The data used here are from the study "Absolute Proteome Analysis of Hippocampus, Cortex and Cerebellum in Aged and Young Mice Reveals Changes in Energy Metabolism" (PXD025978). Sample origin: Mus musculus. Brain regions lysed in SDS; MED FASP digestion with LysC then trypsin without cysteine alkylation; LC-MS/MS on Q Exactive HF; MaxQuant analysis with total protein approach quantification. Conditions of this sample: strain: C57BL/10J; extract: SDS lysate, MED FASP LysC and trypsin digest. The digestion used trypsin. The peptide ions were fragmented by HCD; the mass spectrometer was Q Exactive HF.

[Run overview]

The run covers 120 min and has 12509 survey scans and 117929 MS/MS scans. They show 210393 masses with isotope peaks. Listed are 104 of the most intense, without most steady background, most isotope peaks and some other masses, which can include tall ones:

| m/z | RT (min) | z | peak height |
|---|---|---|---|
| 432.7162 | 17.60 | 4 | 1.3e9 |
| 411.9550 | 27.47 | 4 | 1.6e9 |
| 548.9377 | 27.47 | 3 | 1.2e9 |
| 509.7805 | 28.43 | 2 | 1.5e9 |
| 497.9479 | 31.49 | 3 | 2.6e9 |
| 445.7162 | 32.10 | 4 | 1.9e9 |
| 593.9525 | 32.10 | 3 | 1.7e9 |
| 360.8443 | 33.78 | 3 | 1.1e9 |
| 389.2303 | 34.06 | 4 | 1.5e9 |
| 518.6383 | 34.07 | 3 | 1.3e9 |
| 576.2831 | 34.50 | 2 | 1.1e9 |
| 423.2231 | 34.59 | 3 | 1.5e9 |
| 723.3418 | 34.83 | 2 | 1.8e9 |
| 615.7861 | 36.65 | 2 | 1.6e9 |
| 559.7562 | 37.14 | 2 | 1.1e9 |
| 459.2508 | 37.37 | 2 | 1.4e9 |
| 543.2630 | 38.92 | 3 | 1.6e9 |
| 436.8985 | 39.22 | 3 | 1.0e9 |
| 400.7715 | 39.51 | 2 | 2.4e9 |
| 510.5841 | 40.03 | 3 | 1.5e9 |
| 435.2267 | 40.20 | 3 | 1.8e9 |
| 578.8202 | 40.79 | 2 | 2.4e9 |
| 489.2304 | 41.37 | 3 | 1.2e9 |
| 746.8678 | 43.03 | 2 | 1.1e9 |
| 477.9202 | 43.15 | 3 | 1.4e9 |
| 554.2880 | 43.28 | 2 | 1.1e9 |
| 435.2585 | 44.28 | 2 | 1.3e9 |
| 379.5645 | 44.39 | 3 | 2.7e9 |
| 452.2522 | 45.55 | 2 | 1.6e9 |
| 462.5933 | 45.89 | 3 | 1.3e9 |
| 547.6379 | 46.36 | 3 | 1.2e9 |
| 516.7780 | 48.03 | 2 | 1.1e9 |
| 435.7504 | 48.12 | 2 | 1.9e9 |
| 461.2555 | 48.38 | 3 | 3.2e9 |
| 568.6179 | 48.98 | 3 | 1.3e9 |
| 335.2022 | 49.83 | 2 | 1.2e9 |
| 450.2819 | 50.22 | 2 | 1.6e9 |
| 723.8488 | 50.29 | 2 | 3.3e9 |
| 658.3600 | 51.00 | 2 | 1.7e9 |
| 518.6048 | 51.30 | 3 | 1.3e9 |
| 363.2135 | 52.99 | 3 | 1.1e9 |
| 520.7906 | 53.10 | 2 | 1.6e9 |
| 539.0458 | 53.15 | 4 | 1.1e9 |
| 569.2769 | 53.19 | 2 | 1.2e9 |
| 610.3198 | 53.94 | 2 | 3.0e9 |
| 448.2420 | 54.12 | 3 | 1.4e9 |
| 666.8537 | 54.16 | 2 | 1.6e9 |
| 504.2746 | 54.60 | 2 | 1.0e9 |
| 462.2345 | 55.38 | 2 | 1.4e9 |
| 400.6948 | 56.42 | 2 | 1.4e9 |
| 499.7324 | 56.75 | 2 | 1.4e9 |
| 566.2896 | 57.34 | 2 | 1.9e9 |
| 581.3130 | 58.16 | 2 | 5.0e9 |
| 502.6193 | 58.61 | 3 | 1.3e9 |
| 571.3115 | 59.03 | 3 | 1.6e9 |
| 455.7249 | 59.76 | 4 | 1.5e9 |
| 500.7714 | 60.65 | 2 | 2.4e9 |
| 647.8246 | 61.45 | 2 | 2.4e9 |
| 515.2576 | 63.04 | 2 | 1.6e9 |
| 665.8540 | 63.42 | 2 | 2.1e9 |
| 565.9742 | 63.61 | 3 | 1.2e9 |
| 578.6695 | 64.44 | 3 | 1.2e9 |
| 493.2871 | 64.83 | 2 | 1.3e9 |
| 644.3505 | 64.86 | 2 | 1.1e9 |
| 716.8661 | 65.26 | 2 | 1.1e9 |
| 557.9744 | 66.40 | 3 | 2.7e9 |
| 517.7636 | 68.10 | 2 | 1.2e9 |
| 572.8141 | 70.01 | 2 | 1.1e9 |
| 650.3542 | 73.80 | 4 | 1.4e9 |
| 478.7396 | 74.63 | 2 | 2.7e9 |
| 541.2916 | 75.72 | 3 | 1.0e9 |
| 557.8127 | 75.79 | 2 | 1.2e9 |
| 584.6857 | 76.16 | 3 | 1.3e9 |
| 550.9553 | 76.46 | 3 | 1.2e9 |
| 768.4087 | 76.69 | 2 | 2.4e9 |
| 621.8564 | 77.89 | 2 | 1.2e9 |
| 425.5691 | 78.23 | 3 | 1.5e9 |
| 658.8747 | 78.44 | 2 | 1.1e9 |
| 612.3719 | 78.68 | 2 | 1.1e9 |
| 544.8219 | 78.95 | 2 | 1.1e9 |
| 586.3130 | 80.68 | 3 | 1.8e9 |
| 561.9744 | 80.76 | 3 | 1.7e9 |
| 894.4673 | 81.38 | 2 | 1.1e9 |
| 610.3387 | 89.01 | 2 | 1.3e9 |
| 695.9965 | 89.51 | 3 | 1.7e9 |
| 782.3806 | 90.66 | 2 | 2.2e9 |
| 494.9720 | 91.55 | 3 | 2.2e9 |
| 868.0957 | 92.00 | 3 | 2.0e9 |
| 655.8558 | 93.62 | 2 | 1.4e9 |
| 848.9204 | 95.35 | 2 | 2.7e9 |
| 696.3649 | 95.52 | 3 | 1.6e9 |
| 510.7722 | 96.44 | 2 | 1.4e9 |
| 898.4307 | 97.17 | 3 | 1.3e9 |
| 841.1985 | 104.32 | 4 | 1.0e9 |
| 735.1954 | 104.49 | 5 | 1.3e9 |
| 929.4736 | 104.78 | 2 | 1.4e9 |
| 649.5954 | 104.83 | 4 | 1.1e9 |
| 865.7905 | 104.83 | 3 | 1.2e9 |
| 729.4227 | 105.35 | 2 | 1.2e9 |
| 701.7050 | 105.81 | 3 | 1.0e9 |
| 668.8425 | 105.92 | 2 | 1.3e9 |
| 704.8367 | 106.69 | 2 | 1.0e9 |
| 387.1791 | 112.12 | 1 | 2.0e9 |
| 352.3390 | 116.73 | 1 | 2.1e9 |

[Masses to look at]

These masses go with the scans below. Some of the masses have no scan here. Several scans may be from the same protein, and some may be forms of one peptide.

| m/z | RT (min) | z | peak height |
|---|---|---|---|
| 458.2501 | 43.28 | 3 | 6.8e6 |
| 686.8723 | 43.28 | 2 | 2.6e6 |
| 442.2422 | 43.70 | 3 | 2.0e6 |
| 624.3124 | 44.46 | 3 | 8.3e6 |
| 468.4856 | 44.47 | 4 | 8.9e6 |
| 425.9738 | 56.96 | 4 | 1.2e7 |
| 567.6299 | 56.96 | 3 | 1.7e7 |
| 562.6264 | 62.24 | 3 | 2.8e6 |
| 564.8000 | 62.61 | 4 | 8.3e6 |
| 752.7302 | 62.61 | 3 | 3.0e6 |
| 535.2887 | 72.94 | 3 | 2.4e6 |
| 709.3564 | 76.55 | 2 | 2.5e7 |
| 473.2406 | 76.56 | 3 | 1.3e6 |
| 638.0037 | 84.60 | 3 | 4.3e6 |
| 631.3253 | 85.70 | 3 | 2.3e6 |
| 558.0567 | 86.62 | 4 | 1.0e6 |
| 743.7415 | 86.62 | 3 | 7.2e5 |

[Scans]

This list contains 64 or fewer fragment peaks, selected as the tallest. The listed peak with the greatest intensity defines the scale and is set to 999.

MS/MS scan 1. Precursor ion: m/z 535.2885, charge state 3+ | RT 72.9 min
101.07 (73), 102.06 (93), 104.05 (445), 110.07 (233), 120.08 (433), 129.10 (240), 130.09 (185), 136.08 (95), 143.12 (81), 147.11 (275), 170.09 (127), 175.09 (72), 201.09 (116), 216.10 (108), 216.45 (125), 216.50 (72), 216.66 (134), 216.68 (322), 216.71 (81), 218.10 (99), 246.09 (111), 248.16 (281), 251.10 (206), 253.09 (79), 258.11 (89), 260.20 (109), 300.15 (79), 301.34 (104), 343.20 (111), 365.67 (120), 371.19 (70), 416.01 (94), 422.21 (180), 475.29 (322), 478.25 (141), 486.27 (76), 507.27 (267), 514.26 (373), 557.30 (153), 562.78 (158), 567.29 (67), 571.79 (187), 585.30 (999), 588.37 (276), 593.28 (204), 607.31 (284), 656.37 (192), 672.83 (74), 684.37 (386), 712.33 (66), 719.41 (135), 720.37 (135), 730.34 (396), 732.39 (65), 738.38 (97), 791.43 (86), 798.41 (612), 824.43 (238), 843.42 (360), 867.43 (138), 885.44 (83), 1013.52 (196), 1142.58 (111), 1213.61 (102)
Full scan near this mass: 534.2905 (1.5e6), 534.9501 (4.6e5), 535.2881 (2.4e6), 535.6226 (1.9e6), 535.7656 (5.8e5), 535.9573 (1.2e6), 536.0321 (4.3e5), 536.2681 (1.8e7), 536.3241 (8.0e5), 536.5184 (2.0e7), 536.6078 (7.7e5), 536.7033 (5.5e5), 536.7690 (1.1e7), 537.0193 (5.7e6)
Assignment: IAVHETSFMISQLK
Confidence in the match: probable, 90%
Source protein: Stromal interaction molecule 2 (Stim2, P83093)
Assignments: Imm-Q = 101.07; Imm-E = 102.06; Imm-M = 104.05; Imm-H = 110.07; Imm-F = 120.08; y1-H2O = 129.10; y1-NH3 = 130.09; y1 = 147.11; y2 = 260.20; y4 = 475.29; y5 = 588.37; b12 2+ = 672.83; y6 = 719.41; b7-H2O = 720.37; b7 = 738.38; b8-H2O = 867.43; b8 = 885.44
Probable second peptide in the scan: ERVEAVNMAEGIIHDTETK/4 at m/z 536.27, with y2 = 248.16; y4 = 478.25; b4 = 514.26; b5 = 585.30; y5 = 593.28; b6 = 684.37; y6 = 730.34; b7 = 798.41; y7 = 843.42; y9 = 1013.52; y11 = 1213.61

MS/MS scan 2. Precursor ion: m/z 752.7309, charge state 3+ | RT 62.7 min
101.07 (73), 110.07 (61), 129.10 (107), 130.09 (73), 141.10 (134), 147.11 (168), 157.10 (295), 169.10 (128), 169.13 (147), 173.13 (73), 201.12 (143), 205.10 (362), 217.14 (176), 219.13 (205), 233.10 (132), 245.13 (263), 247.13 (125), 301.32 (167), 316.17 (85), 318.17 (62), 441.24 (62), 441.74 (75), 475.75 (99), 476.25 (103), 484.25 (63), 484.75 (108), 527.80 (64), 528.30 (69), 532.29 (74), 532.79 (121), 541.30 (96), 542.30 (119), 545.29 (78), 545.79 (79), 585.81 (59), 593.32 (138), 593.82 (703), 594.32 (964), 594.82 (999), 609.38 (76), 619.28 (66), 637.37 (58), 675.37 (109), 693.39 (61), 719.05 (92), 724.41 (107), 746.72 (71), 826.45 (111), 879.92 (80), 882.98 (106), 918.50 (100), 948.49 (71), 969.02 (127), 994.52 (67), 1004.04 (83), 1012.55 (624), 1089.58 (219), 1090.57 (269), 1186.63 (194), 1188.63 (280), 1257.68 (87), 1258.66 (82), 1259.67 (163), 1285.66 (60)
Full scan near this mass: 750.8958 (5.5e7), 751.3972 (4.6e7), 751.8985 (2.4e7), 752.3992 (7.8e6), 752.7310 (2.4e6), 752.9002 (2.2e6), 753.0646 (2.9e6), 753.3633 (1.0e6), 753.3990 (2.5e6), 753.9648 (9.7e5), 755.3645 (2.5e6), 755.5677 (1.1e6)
Assignment: TMSTALHELRELERQNTVK
Confidence in the match: probable, 90%
Source protein: SLIT-ROBO Rho GTPase-activating protein 3 (Srgap3, Q812A2)
Assignments: Imm-Q = 101.07; Imm-H = 110.07; y1-H2O = 129.10; y1-NH3 = 130.09; y1 = 147.11; a2 = 205.10; b2 = 233.10; y17 3+ = 675.37; y11 2+ = 693.39; y18 3+ = 719.05; precursor-H2O 3+ = 746.72; y13 2+ = 826.45; y14 2+ = 882.98; y15 2+ = 918.50; y16 2+ = 969.02; y17-NH3 2+ = 1004.04; y17 2+ = 1012.55

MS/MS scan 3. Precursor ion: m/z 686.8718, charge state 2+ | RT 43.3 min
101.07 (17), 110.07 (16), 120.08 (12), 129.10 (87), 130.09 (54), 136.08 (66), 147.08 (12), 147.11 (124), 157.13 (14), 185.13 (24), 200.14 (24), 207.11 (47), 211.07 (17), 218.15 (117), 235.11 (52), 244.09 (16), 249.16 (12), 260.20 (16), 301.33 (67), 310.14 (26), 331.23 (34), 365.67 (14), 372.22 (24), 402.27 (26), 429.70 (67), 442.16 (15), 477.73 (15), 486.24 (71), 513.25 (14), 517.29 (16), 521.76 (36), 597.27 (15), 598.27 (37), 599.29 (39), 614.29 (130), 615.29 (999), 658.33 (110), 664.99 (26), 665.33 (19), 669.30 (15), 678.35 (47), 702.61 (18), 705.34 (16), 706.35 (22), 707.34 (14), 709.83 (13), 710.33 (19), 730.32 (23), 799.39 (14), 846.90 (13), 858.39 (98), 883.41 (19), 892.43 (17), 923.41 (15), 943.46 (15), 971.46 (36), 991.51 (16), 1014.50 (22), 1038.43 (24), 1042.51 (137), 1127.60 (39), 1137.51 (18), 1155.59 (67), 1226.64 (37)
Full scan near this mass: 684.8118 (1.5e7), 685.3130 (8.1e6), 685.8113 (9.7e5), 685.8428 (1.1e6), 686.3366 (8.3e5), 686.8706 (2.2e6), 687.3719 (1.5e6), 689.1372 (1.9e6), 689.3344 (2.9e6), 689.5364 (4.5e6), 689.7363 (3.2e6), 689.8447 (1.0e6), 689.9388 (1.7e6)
Assignment: RQNAEMQLAIAK
Confidence in the match: confident, 99%
Source protein: Stromal interaction molecule 2 (Stim2, P83093)
Assignments: Imm-Q = 101.07; y1-H2O = 129.10; y1-NH3 = 130.09; y1 = 147.11; y2-H2O = 200.14; y2 = 218.15; y3 = 331.23; b6 2+ = 365.67; y4 = 402.27; b7 2+ = 429.70; b8-NH3 2+ = 477.73; b8 2+ = 486.24; b9-NH3 2+ = 513.25; b9 2+ = 521.76; b5 = 599.29; precursor-NH3 2+ = 678.35; b6 = 730.32; b7 = 858.39; b8 = 971.46; b9 = 1042.51; a10 = 1127.60; b10 = 1155.59; b11 = 1226.64

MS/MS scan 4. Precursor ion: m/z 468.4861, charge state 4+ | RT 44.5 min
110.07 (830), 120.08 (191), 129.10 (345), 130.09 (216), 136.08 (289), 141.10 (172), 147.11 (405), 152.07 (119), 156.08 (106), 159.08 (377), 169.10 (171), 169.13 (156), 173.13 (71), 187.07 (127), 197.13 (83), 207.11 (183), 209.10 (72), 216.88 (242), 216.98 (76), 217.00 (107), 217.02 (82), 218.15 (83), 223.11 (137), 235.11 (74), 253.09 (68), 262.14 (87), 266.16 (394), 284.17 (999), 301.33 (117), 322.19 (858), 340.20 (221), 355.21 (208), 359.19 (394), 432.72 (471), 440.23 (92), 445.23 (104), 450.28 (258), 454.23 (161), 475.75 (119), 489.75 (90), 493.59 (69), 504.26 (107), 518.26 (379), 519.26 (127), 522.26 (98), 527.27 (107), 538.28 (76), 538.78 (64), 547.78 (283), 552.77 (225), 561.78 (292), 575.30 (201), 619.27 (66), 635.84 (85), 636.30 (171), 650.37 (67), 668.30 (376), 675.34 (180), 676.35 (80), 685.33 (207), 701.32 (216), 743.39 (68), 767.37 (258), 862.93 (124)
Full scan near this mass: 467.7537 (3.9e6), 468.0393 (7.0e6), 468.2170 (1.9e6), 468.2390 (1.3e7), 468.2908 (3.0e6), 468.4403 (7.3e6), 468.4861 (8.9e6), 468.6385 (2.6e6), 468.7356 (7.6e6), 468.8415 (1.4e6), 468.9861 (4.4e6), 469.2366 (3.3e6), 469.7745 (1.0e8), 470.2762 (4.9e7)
Assignment: RRMATFGSAGSINYPDK
Confidence in the match: confident, 99%
Source protein: SLIT-ROBO Rho GTPase-activating protein 3 (Srgap3, Q812A2)
Assignments: Imm-F = 120.08; y1-H2O = 129.10; y1-NH3 = 130.09; Imm-Y = 136.08; y1 = 147.11; y2 = 262.14; y3 = 359.19; b8-H2O 2+ = 445.23; b8 2+ = 454.23; b9 2+ = 489.75; b10 2+ = 518.26; y4 = 522.26; b11-H2O 2+ = 552.77; b11 2+ = 561.78; y5-NH3 = 619.27; y5 = 636.30; b13 2+ = 675.34

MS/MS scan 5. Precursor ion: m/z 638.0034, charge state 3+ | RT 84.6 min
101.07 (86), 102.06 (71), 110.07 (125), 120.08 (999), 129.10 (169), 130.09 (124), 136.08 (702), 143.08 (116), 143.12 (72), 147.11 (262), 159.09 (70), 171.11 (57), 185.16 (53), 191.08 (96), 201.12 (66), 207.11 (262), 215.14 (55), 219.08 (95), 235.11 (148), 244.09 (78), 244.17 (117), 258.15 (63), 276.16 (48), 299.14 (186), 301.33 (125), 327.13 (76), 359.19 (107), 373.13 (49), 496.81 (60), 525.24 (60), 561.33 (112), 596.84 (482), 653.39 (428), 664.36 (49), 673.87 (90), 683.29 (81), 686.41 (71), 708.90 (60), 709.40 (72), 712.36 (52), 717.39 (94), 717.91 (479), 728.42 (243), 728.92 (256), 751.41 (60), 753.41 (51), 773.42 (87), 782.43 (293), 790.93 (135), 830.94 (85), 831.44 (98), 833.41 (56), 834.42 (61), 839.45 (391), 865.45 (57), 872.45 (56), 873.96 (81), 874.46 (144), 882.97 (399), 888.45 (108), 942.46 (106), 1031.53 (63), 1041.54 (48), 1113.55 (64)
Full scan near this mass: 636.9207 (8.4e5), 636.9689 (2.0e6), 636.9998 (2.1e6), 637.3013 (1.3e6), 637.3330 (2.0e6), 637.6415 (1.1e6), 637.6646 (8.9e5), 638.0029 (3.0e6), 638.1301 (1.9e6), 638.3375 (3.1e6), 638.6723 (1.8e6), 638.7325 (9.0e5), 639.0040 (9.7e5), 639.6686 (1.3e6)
Assignment: SMIFSPASRVYNGILEK
Confidence in the match: probable, 90%
Source protein: Stromal interaction molecule 2 (Stim2, P83093)
Assignments: Imm-E = 102.06; Imm-F = 120.08; y1-H2O = 129.10; y1-NH3 = 130.09; Imm-Y = 136.08; y1 = 147.11; a2 = 191.08; b2 = 219.08; y2-H2O = 258.15; y2 = 276.16; y12 2+ = 673.87; y13 2+ = 717.39; y14 2+ = 790.93

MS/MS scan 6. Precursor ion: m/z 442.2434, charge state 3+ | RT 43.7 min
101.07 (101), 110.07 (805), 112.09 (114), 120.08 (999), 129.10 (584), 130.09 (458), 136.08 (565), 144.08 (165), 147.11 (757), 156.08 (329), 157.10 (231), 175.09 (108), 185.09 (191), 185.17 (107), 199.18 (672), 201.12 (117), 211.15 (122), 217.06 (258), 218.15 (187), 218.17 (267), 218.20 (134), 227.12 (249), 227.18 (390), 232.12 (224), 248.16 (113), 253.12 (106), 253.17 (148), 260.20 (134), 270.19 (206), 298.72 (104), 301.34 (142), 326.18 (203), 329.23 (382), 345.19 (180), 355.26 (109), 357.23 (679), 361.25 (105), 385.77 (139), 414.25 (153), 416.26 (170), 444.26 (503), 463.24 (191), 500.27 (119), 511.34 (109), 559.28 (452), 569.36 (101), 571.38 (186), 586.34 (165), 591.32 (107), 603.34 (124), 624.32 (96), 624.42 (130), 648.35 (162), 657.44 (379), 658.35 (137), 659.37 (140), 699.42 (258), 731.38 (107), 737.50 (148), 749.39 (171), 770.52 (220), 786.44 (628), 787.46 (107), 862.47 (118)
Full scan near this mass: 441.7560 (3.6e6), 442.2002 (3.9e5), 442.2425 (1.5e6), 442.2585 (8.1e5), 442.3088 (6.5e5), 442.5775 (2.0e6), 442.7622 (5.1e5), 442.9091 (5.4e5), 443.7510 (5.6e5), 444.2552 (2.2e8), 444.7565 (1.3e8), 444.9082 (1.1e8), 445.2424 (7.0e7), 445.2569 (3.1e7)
Assignment: RSTVFGTLHVAH
Confidence in the match: confident, 99%
Source protein: Stromal interaction molecule 2 (Stim2, P83093)
Assignments: Imm-H = 110.07; Imm-R-NH3 = 112.09; Imm-F = 120.08; y1 = 156.08; y2 = 227.12; y4 2+ = 232.12; y3 = 326.18; b3 = 345.19; a4 = 416.26; b4 = 444.26; y4 = 463.24; b9 2+ = 500.27; b5 = 591.32; b6 = 648.35; y6-H2O = 659.37; b7-H2O = 731.38; b7 = 749.39; b8 = 862.47

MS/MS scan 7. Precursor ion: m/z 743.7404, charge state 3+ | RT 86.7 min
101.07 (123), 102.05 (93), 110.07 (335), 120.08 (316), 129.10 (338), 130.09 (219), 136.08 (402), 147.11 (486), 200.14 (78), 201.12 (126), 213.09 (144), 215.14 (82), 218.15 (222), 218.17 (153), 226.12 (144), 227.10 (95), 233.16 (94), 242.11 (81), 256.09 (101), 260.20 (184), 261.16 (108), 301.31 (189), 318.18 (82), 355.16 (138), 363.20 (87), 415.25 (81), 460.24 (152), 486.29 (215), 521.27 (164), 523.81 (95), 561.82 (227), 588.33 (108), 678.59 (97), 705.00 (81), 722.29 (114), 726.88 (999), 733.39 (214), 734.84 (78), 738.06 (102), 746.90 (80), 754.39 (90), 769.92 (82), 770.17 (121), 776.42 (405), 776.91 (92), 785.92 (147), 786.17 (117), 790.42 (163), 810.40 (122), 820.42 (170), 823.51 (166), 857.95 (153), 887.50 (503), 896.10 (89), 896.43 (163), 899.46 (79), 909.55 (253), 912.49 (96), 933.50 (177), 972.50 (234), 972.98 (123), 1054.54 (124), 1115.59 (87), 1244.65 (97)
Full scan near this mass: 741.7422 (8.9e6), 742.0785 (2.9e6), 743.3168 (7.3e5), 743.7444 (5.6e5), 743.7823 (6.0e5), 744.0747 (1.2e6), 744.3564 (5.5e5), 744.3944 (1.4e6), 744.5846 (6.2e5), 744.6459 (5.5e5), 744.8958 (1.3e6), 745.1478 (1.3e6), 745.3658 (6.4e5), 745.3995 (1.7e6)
Assignment: GTTLPRIAVHETSFMISQLK
Confidence in the match: probable, 90%
Source protein: Stromal interaction molecule 2 (Stim2, P83093)
Assignments: Imm-Q = 101.07; Imm-E = 102.05; Imm-H = 110.07; Imm-F = 120.08; y1-H2O = 129.10; y1-NH3 = 130.09; y1 = 147.11; b3-H2O = 242.11; y2 = 260.20; b10 2+ = 523.81; b11 2+ = 588.33; precursor-NH3 3+ = 738.06; b14-H2O 2+ = 746.90; b9 = 909.55; b17-H2O 2+ = 912.49

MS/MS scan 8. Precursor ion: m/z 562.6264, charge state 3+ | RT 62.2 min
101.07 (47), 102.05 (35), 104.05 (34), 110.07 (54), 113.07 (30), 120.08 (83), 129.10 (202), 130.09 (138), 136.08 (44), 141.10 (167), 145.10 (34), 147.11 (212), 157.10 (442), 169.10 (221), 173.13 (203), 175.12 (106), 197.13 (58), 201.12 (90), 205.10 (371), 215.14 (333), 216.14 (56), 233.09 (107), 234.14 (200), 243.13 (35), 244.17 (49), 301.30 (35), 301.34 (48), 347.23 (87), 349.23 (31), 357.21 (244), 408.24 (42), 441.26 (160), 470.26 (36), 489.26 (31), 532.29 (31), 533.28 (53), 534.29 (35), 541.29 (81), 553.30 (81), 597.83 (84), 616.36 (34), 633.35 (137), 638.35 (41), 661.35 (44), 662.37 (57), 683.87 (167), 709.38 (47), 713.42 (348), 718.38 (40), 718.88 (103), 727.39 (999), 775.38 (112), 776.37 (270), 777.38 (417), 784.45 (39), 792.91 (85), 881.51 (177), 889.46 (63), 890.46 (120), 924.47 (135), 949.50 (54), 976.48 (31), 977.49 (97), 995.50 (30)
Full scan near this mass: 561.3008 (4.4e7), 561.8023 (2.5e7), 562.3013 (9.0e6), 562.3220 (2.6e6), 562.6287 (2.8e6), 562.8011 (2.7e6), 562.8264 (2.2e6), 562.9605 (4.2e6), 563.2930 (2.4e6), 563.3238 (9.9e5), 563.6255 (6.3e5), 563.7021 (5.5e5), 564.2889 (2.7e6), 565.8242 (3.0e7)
Compared with scan 2, this peptide measures about 570.31 Da lighter. Shared peaks include scan 2's b2. Shifted by that mass, divided by the ion's charge: that scan's y11 2+ to 408.24 (y6 2+ here), y13 2+ to 541.29 (y8 2+ here), y14 2+ to 597.83 (y9 2+ here), y15 2+ to 633.35 (y10 2+ here), y16 2+ to 683.87 (y11 2+ here).
Assignment: TMSTALHELRELER
Confidence in the match: confident, 99%
Source protein: SLIT-ROBO Rho GTPase-activating protein 3 (Srgap3, Q812A2)
Assignments: Imm-E = 102.05; Imm-M = 104.05; Imm-H = 110.07; y1 = 175.12; a2 = 205.10; b2 = 233.09; y6 2+ = 408.24; y8-H2O 2+ = 532.29; y8 2+ = 541.29; y9 2+ = 597.83; y10 2+ = 633.35; y11 2+ = 683.87; y12-H2O 2+ = 718.38; y12-NH3 2+ = 718.88; y12 2+ = 727.39; y13 2+ = 792.91

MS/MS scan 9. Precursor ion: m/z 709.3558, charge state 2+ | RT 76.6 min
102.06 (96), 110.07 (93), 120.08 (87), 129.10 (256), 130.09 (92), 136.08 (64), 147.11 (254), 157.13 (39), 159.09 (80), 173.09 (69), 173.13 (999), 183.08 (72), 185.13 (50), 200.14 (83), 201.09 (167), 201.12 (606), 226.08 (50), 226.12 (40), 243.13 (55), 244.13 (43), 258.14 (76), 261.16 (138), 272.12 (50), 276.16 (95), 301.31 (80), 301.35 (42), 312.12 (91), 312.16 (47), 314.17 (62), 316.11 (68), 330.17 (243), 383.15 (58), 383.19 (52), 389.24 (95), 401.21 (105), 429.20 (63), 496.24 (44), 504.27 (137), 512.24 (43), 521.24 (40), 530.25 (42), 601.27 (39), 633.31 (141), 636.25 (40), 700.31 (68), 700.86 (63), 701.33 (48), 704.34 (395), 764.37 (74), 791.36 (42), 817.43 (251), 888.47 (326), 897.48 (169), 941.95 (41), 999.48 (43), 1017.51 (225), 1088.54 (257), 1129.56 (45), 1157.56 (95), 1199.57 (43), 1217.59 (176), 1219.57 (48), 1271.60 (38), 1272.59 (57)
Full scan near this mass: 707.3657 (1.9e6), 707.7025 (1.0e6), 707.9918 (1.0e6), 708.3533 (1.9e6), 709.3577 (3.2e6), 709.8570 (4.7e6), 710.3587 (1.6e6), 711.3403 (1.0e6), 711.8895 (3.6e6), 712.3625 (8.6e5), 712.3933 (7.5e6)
Assignment: SLEAEALAEDIEK
Confidence in the match: confident, 99%
Source protein: SLIT-ROBO Rho GTPase-activating protein 3 (Srgap3, Q812A2)
Assignments: Imm-E = 102.06; y1-H2O = 129.10; y1-NH3 = 130.09; y1 = 147.11; internal-AL-CO = 157.13; internal-EA-CO = 173.09; a2 = 173.13; internal-EA-H2O = 183.08; internal-AL = 185.13; internal-EA = 201.09; b2 = 201.12; internal-LE = 243.13; y2-H2O = 258.14; internal-AEA = 272.12; y2 = 276.16; b3-H2O = 312.16; internal-LEA = 314.17; internal-AED = 316.11; b3 = 330.17; b4-H2O = 383.19; y3 = 389.24; internal-LAED = 429.20; y4 = 504.27; b5-H2O = 512.24; b5 = 530.25; y5 = 633.31; y6 = 704.34; y7 = 817.43; y8 = 888.47; y9 = 1017.51; y10 = 1088.54; y11-H2O = 1199.57; y11 = 1217.59; b12 = 1271.60

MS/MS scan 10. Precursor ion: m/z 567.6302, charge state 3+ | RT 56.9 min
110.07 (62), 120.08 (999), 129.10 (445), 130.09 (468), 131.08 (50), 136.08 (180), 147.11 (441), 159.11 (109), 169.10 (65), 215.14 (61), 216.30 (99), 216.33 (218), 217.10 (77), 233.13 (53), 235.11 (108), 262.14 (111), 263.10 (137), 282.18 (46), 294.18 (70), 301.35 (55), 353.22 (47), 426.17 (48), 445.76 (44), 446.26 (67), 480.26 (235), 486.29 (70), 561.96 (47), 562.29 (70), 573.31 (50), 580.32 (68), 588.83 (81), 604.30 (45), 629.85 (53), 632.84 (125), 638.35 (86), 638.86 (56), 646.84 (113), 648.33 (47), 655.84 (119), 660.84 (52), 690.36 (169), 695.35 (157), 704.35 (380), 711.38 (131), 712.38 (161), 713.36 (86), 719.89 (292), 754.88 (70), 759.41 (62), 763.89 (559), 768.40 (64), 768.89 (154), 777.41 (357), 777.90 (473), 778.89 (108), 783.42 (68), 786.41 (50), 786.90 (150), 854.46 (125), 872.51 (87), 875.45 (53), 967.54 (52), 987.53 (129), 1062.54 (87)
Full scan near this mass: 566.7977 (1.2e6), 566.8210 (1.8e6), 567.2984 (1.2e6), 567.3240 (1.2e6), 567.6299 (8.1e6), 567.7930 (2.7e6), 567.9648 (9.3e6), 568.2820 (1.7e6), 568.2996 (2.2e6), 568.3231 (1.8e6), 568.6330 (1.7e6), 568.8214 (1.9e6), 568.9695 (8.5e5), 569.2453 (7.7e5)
Assignment: FDYVGRSPRELSFK
Confidence in the match: confident, 99%
Source protein: SLIT-ROBO Rho GTPase-activating protein 3 (Srgap3, Q812A2)
Assignments: Imm-F = 120.08; y1-H2O = 129.10; y1-NH3 = 130.09; Imm-Y = 136.08; y1 = 147.11; a2 = 235.11; b2 = 263.10; y2 = 294.18; b3 = 426.17; y12 3+ = 480.26; y10-NH3 2+ = 580.32; y10 2+ = 588.83; b10 2+ = 604.30; y11-NH3 2+ = 629.85; b11 2+ = 660.84; b12-H2O 2+ = 695.35; b12 2+ = 704.35; y12-NH3 2+ = 711.38; y12 2+ = 719.89; y13-H2O 2+ = 768.40; y13 2+ = 777.41

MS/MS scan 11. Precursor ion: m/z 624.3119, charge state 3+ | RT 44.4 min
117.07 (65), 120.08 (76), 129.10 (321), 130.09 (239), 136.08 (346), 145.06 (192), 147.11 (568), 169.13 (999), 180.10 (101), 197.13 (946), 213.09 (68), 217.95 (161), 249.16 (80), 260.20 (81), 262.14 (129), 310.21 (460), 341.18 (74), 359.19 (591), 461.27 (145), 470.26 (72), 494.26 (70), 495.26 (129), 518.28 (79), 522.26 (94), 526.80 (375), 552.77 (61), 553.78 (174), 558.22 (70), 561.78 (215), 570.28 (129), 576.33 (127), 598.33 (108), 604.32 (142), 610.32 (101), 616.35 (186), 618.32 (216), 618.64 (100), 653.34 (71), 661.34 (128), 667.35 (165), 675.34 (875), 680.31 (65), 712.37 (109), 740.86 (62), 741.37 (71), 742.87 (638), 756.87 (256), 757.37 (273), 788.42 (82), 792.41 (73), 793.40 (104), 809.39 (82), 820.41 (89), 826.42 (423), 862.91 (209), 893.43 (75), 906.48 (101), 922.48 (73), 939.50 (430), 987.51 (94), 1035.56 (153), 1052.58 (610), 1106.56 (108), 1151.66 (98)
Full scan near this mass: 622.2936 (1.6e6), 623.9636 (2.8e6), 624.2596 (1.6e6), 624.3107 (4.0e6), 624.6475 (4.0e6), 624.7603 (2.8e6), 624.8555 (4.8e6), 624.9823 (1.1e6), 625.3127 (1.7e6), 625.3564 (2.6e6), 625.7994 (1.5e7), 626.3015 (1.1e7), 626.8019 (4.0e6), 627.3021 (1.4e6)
The same neutral mass as scan 4, at another charge and at about the same time. The peaks in common include scan 4's b11 2+, b13 2+, y1, y2, y3 and y4.
Assignment: RRMATFGSAGSINYPDK
Confidence in the match: confident, 99%
Source protein: SLIT-ROBO Rho GTPase-activating protein 3 (Srgap3, Q812A2)
Assignments: Imm-F = 120.08; y1-H2O = 129.10; y1-NH3 = 130.09; Imm-Y = 136.08; y1 = 147.11; y3 2+ = 180.10; y2 = 262.14; y3-H2O = 341.18; y3 = 359.19; y4 = 522.26; b11-H2O 2+ = 552.77; b11 2+ = 561.78; b12 2+ = 618.32; precursor-NH3 3+ = 618.64; b13 2+ = 675.34; b14 2+ = 756.87; b14 2+ isotope = 757.37; b16 2+ = 862.91; y8 = 893.43

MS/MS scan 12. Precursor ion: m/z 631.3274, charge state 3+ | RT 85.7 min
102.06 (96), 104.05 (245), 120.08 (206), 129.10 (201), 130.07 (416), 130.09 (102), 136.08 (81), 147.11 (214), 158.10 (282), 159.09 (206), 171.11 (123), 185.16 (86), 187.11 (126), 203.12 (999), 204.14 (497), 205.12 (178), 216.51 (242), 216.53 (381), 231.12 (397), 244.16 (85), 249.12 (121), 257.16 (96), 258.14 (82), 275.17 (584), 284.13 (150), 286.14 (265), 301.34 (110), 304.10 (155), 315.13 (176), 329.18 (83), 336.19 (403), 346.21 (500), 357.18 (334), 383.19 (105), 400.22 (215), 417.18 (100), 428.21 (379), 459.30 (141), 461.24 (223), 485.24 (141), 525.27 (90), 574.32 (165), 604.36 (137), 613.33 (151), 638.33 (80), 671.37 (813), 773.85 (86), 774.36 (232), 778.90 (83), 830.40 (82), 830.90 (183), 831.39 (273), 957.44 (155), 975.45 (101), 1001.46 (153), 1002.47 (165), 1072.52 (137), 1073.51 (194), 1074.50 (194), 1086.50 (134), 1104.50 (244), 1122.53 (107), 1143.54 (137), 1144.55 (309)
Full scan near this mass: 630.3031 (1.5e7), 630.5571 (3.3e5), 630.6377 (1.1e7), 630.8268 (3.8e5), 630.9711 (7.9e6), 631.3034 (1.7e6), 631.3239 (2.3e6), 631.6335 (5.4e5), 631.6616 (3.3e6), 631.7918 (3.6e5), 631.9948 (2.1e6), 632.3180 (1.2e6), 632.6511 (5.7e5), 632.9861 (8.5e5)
Assignment: EFELRSSWSVPDALQK
Confidence in the match: probable, 85%
Source protein: Stromal interaction molecule 2 (Stim2, P83093)
Assignments: a1 = 102.06; Imm-F = 120.08; y1-H2O = 129.10; y1-NH3 = 130.09; y1 = 147.11; Imm-W = 159.09; a2 = 249.12; y2-H2O = 257.16; y2-NH3 = 258.14; y2 = 275.17; internal-PDA = 284.13; y6 2+ = 336.19; internal-VPDA = 383.19; internal-DALQ = 428.21; y4 = 459.30; internal-PDALQ = 525.27; y5 = 574.32; y6 = 671.37; b7-H2O = 831.39; b9-H2O = 1104.50; b9 = 1122.53

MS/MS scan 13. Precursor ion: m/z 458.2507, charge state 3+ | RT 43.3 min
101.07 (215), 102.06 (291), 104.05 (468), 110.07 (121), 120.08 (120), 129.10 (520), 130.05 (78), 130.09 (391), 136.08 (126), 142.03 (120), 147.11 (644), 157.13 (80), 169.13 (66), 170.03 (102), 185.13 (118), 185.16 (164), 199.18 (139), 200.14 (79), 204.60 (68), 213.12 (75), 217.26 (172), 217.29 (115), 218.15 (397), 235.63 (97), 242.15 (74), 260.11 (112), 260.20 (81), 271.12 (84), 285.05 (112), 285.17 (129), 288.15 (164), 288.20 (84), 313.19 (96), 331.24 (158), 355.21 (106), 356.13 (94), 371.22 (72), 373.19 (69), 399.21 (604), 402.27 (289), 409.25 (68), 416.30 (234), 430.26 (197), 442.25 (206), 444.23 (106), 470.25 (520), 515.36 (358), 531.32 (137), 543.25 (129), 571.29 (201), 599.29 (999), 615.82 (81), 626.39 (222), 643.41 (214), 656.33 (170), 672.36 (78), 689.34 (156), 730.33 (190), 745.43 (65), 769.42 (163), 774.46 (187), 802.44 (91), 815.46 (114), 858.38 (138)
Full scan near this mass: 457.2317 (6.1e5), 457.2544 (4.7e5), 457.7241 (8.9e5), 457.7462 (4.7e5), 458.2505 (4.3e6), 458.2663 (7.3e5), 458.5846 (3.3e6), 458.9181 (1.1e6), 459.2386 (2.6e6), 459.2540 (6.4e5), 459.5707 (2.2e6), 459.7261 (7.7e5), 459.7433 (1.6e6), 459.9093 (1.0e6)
Same neutral mass as scan 3, at another charge and at about the same time. Shared peaks include that scan's b5, b6, b7, y1, y2, y3 and y4.
Assignment: RQNAEMQLAIAK
Confidence in the match: confident, 99%
Source protein: Stromal interaction molecule 2 (Stim2, P83093)
Assignments: Imm-Q = 101.07; Imm-E = 102.06; Imm-M = 104.05; y1-H2O = 129.10; y1-NH3 = 130.09; y1 = 147.11; internal-LA-CO = 157.13; internal-LA = 185.13; y2-H2O = 200.14; y2 = 218.15; b4 2+ = 235.63; internal-QL = 242.15; internal-MQ = 260.11; b2 = 285.17; y3 = 331.24; a3 = 371.22; b3 = 399.21; y4 = 402.27; a4 = 442.25; internal-MQLA = 444.23; b4 = 470.25; y5 = 515.36; a5 = 571.29; b5 = 599.29; y6-NH3 = 626.39; y6 = 643.41; b6 = 730.33; y7 = 774.46; b7 = 858.38

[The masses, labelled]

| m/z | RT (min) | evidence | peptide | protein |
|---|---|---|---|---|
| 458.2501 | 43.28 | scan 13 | RQNAEMQLAIAK | Stim2 |
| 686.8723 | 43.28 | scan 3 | RQNAEMQLAIAK | Stim2 |
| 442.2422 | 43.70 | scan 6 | RSTVFGTLHVAH | Stim2 |
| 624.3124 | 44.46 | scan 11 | RRMATFGSAGSINYPDK | Srgap3 |
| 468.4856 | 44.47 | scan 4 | RRMATFGSAGSINYPDK | Srgap3 |
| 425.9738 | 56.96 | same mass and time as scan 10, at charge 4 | FDYVGRSPRELSFK | Srgap3 |
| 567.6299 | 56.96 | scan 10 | FDYVGRSPRELSFK | Srgap3 |
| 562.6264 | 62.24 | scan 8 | TMSTALHELRELER | Srgap3 |
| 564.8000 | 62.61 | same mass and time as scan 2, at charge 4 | TMSTALHELRELERQNTVK | Srgap3 |
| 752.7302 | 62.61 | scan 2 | TMSTALHELRELERQNTVK | Srgap3 |
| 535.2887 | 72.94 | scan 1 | IAVHETSFMISQLK | Stim2 |
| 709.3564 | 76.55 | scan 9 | SLEAEALAEDIEK | Srgap3 |
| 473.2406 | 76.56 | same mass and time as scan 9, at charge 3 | SLEAEALAEDIEK | Srgap3 |
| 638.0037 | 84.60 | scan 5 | SMIFSPASRVYNGILEK | Stim2 |
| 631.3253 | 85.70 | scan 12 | EFELRSSWSVPDALQK | Stim2 |
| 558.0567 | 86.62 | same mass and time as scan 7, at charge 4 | GTTLPRIAVHETSFMISQLK | Stim2 |
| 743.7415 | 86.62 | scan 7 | GTTLPRIAVHETSFMISQLK | Stim2 |

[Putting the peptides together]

- Scans 1, 3, 5, 6, 7, 12 and 13: 6 peptides of Stromal interaction molecule 2 (Stim2, P83093). These scans cover residues 165-184, 338-353, 370-381, 391-402 and 661-677 of its 746 residues.
- Scans 2, 4, 8, 9, 10 and 11: 5 peptides of SLIT-ROBO Rho GTPase-activating protein 3 (Srgap3, Q812A2). These scans cover residues 753-766, 912-928 and 954-985 of its 1099 residues.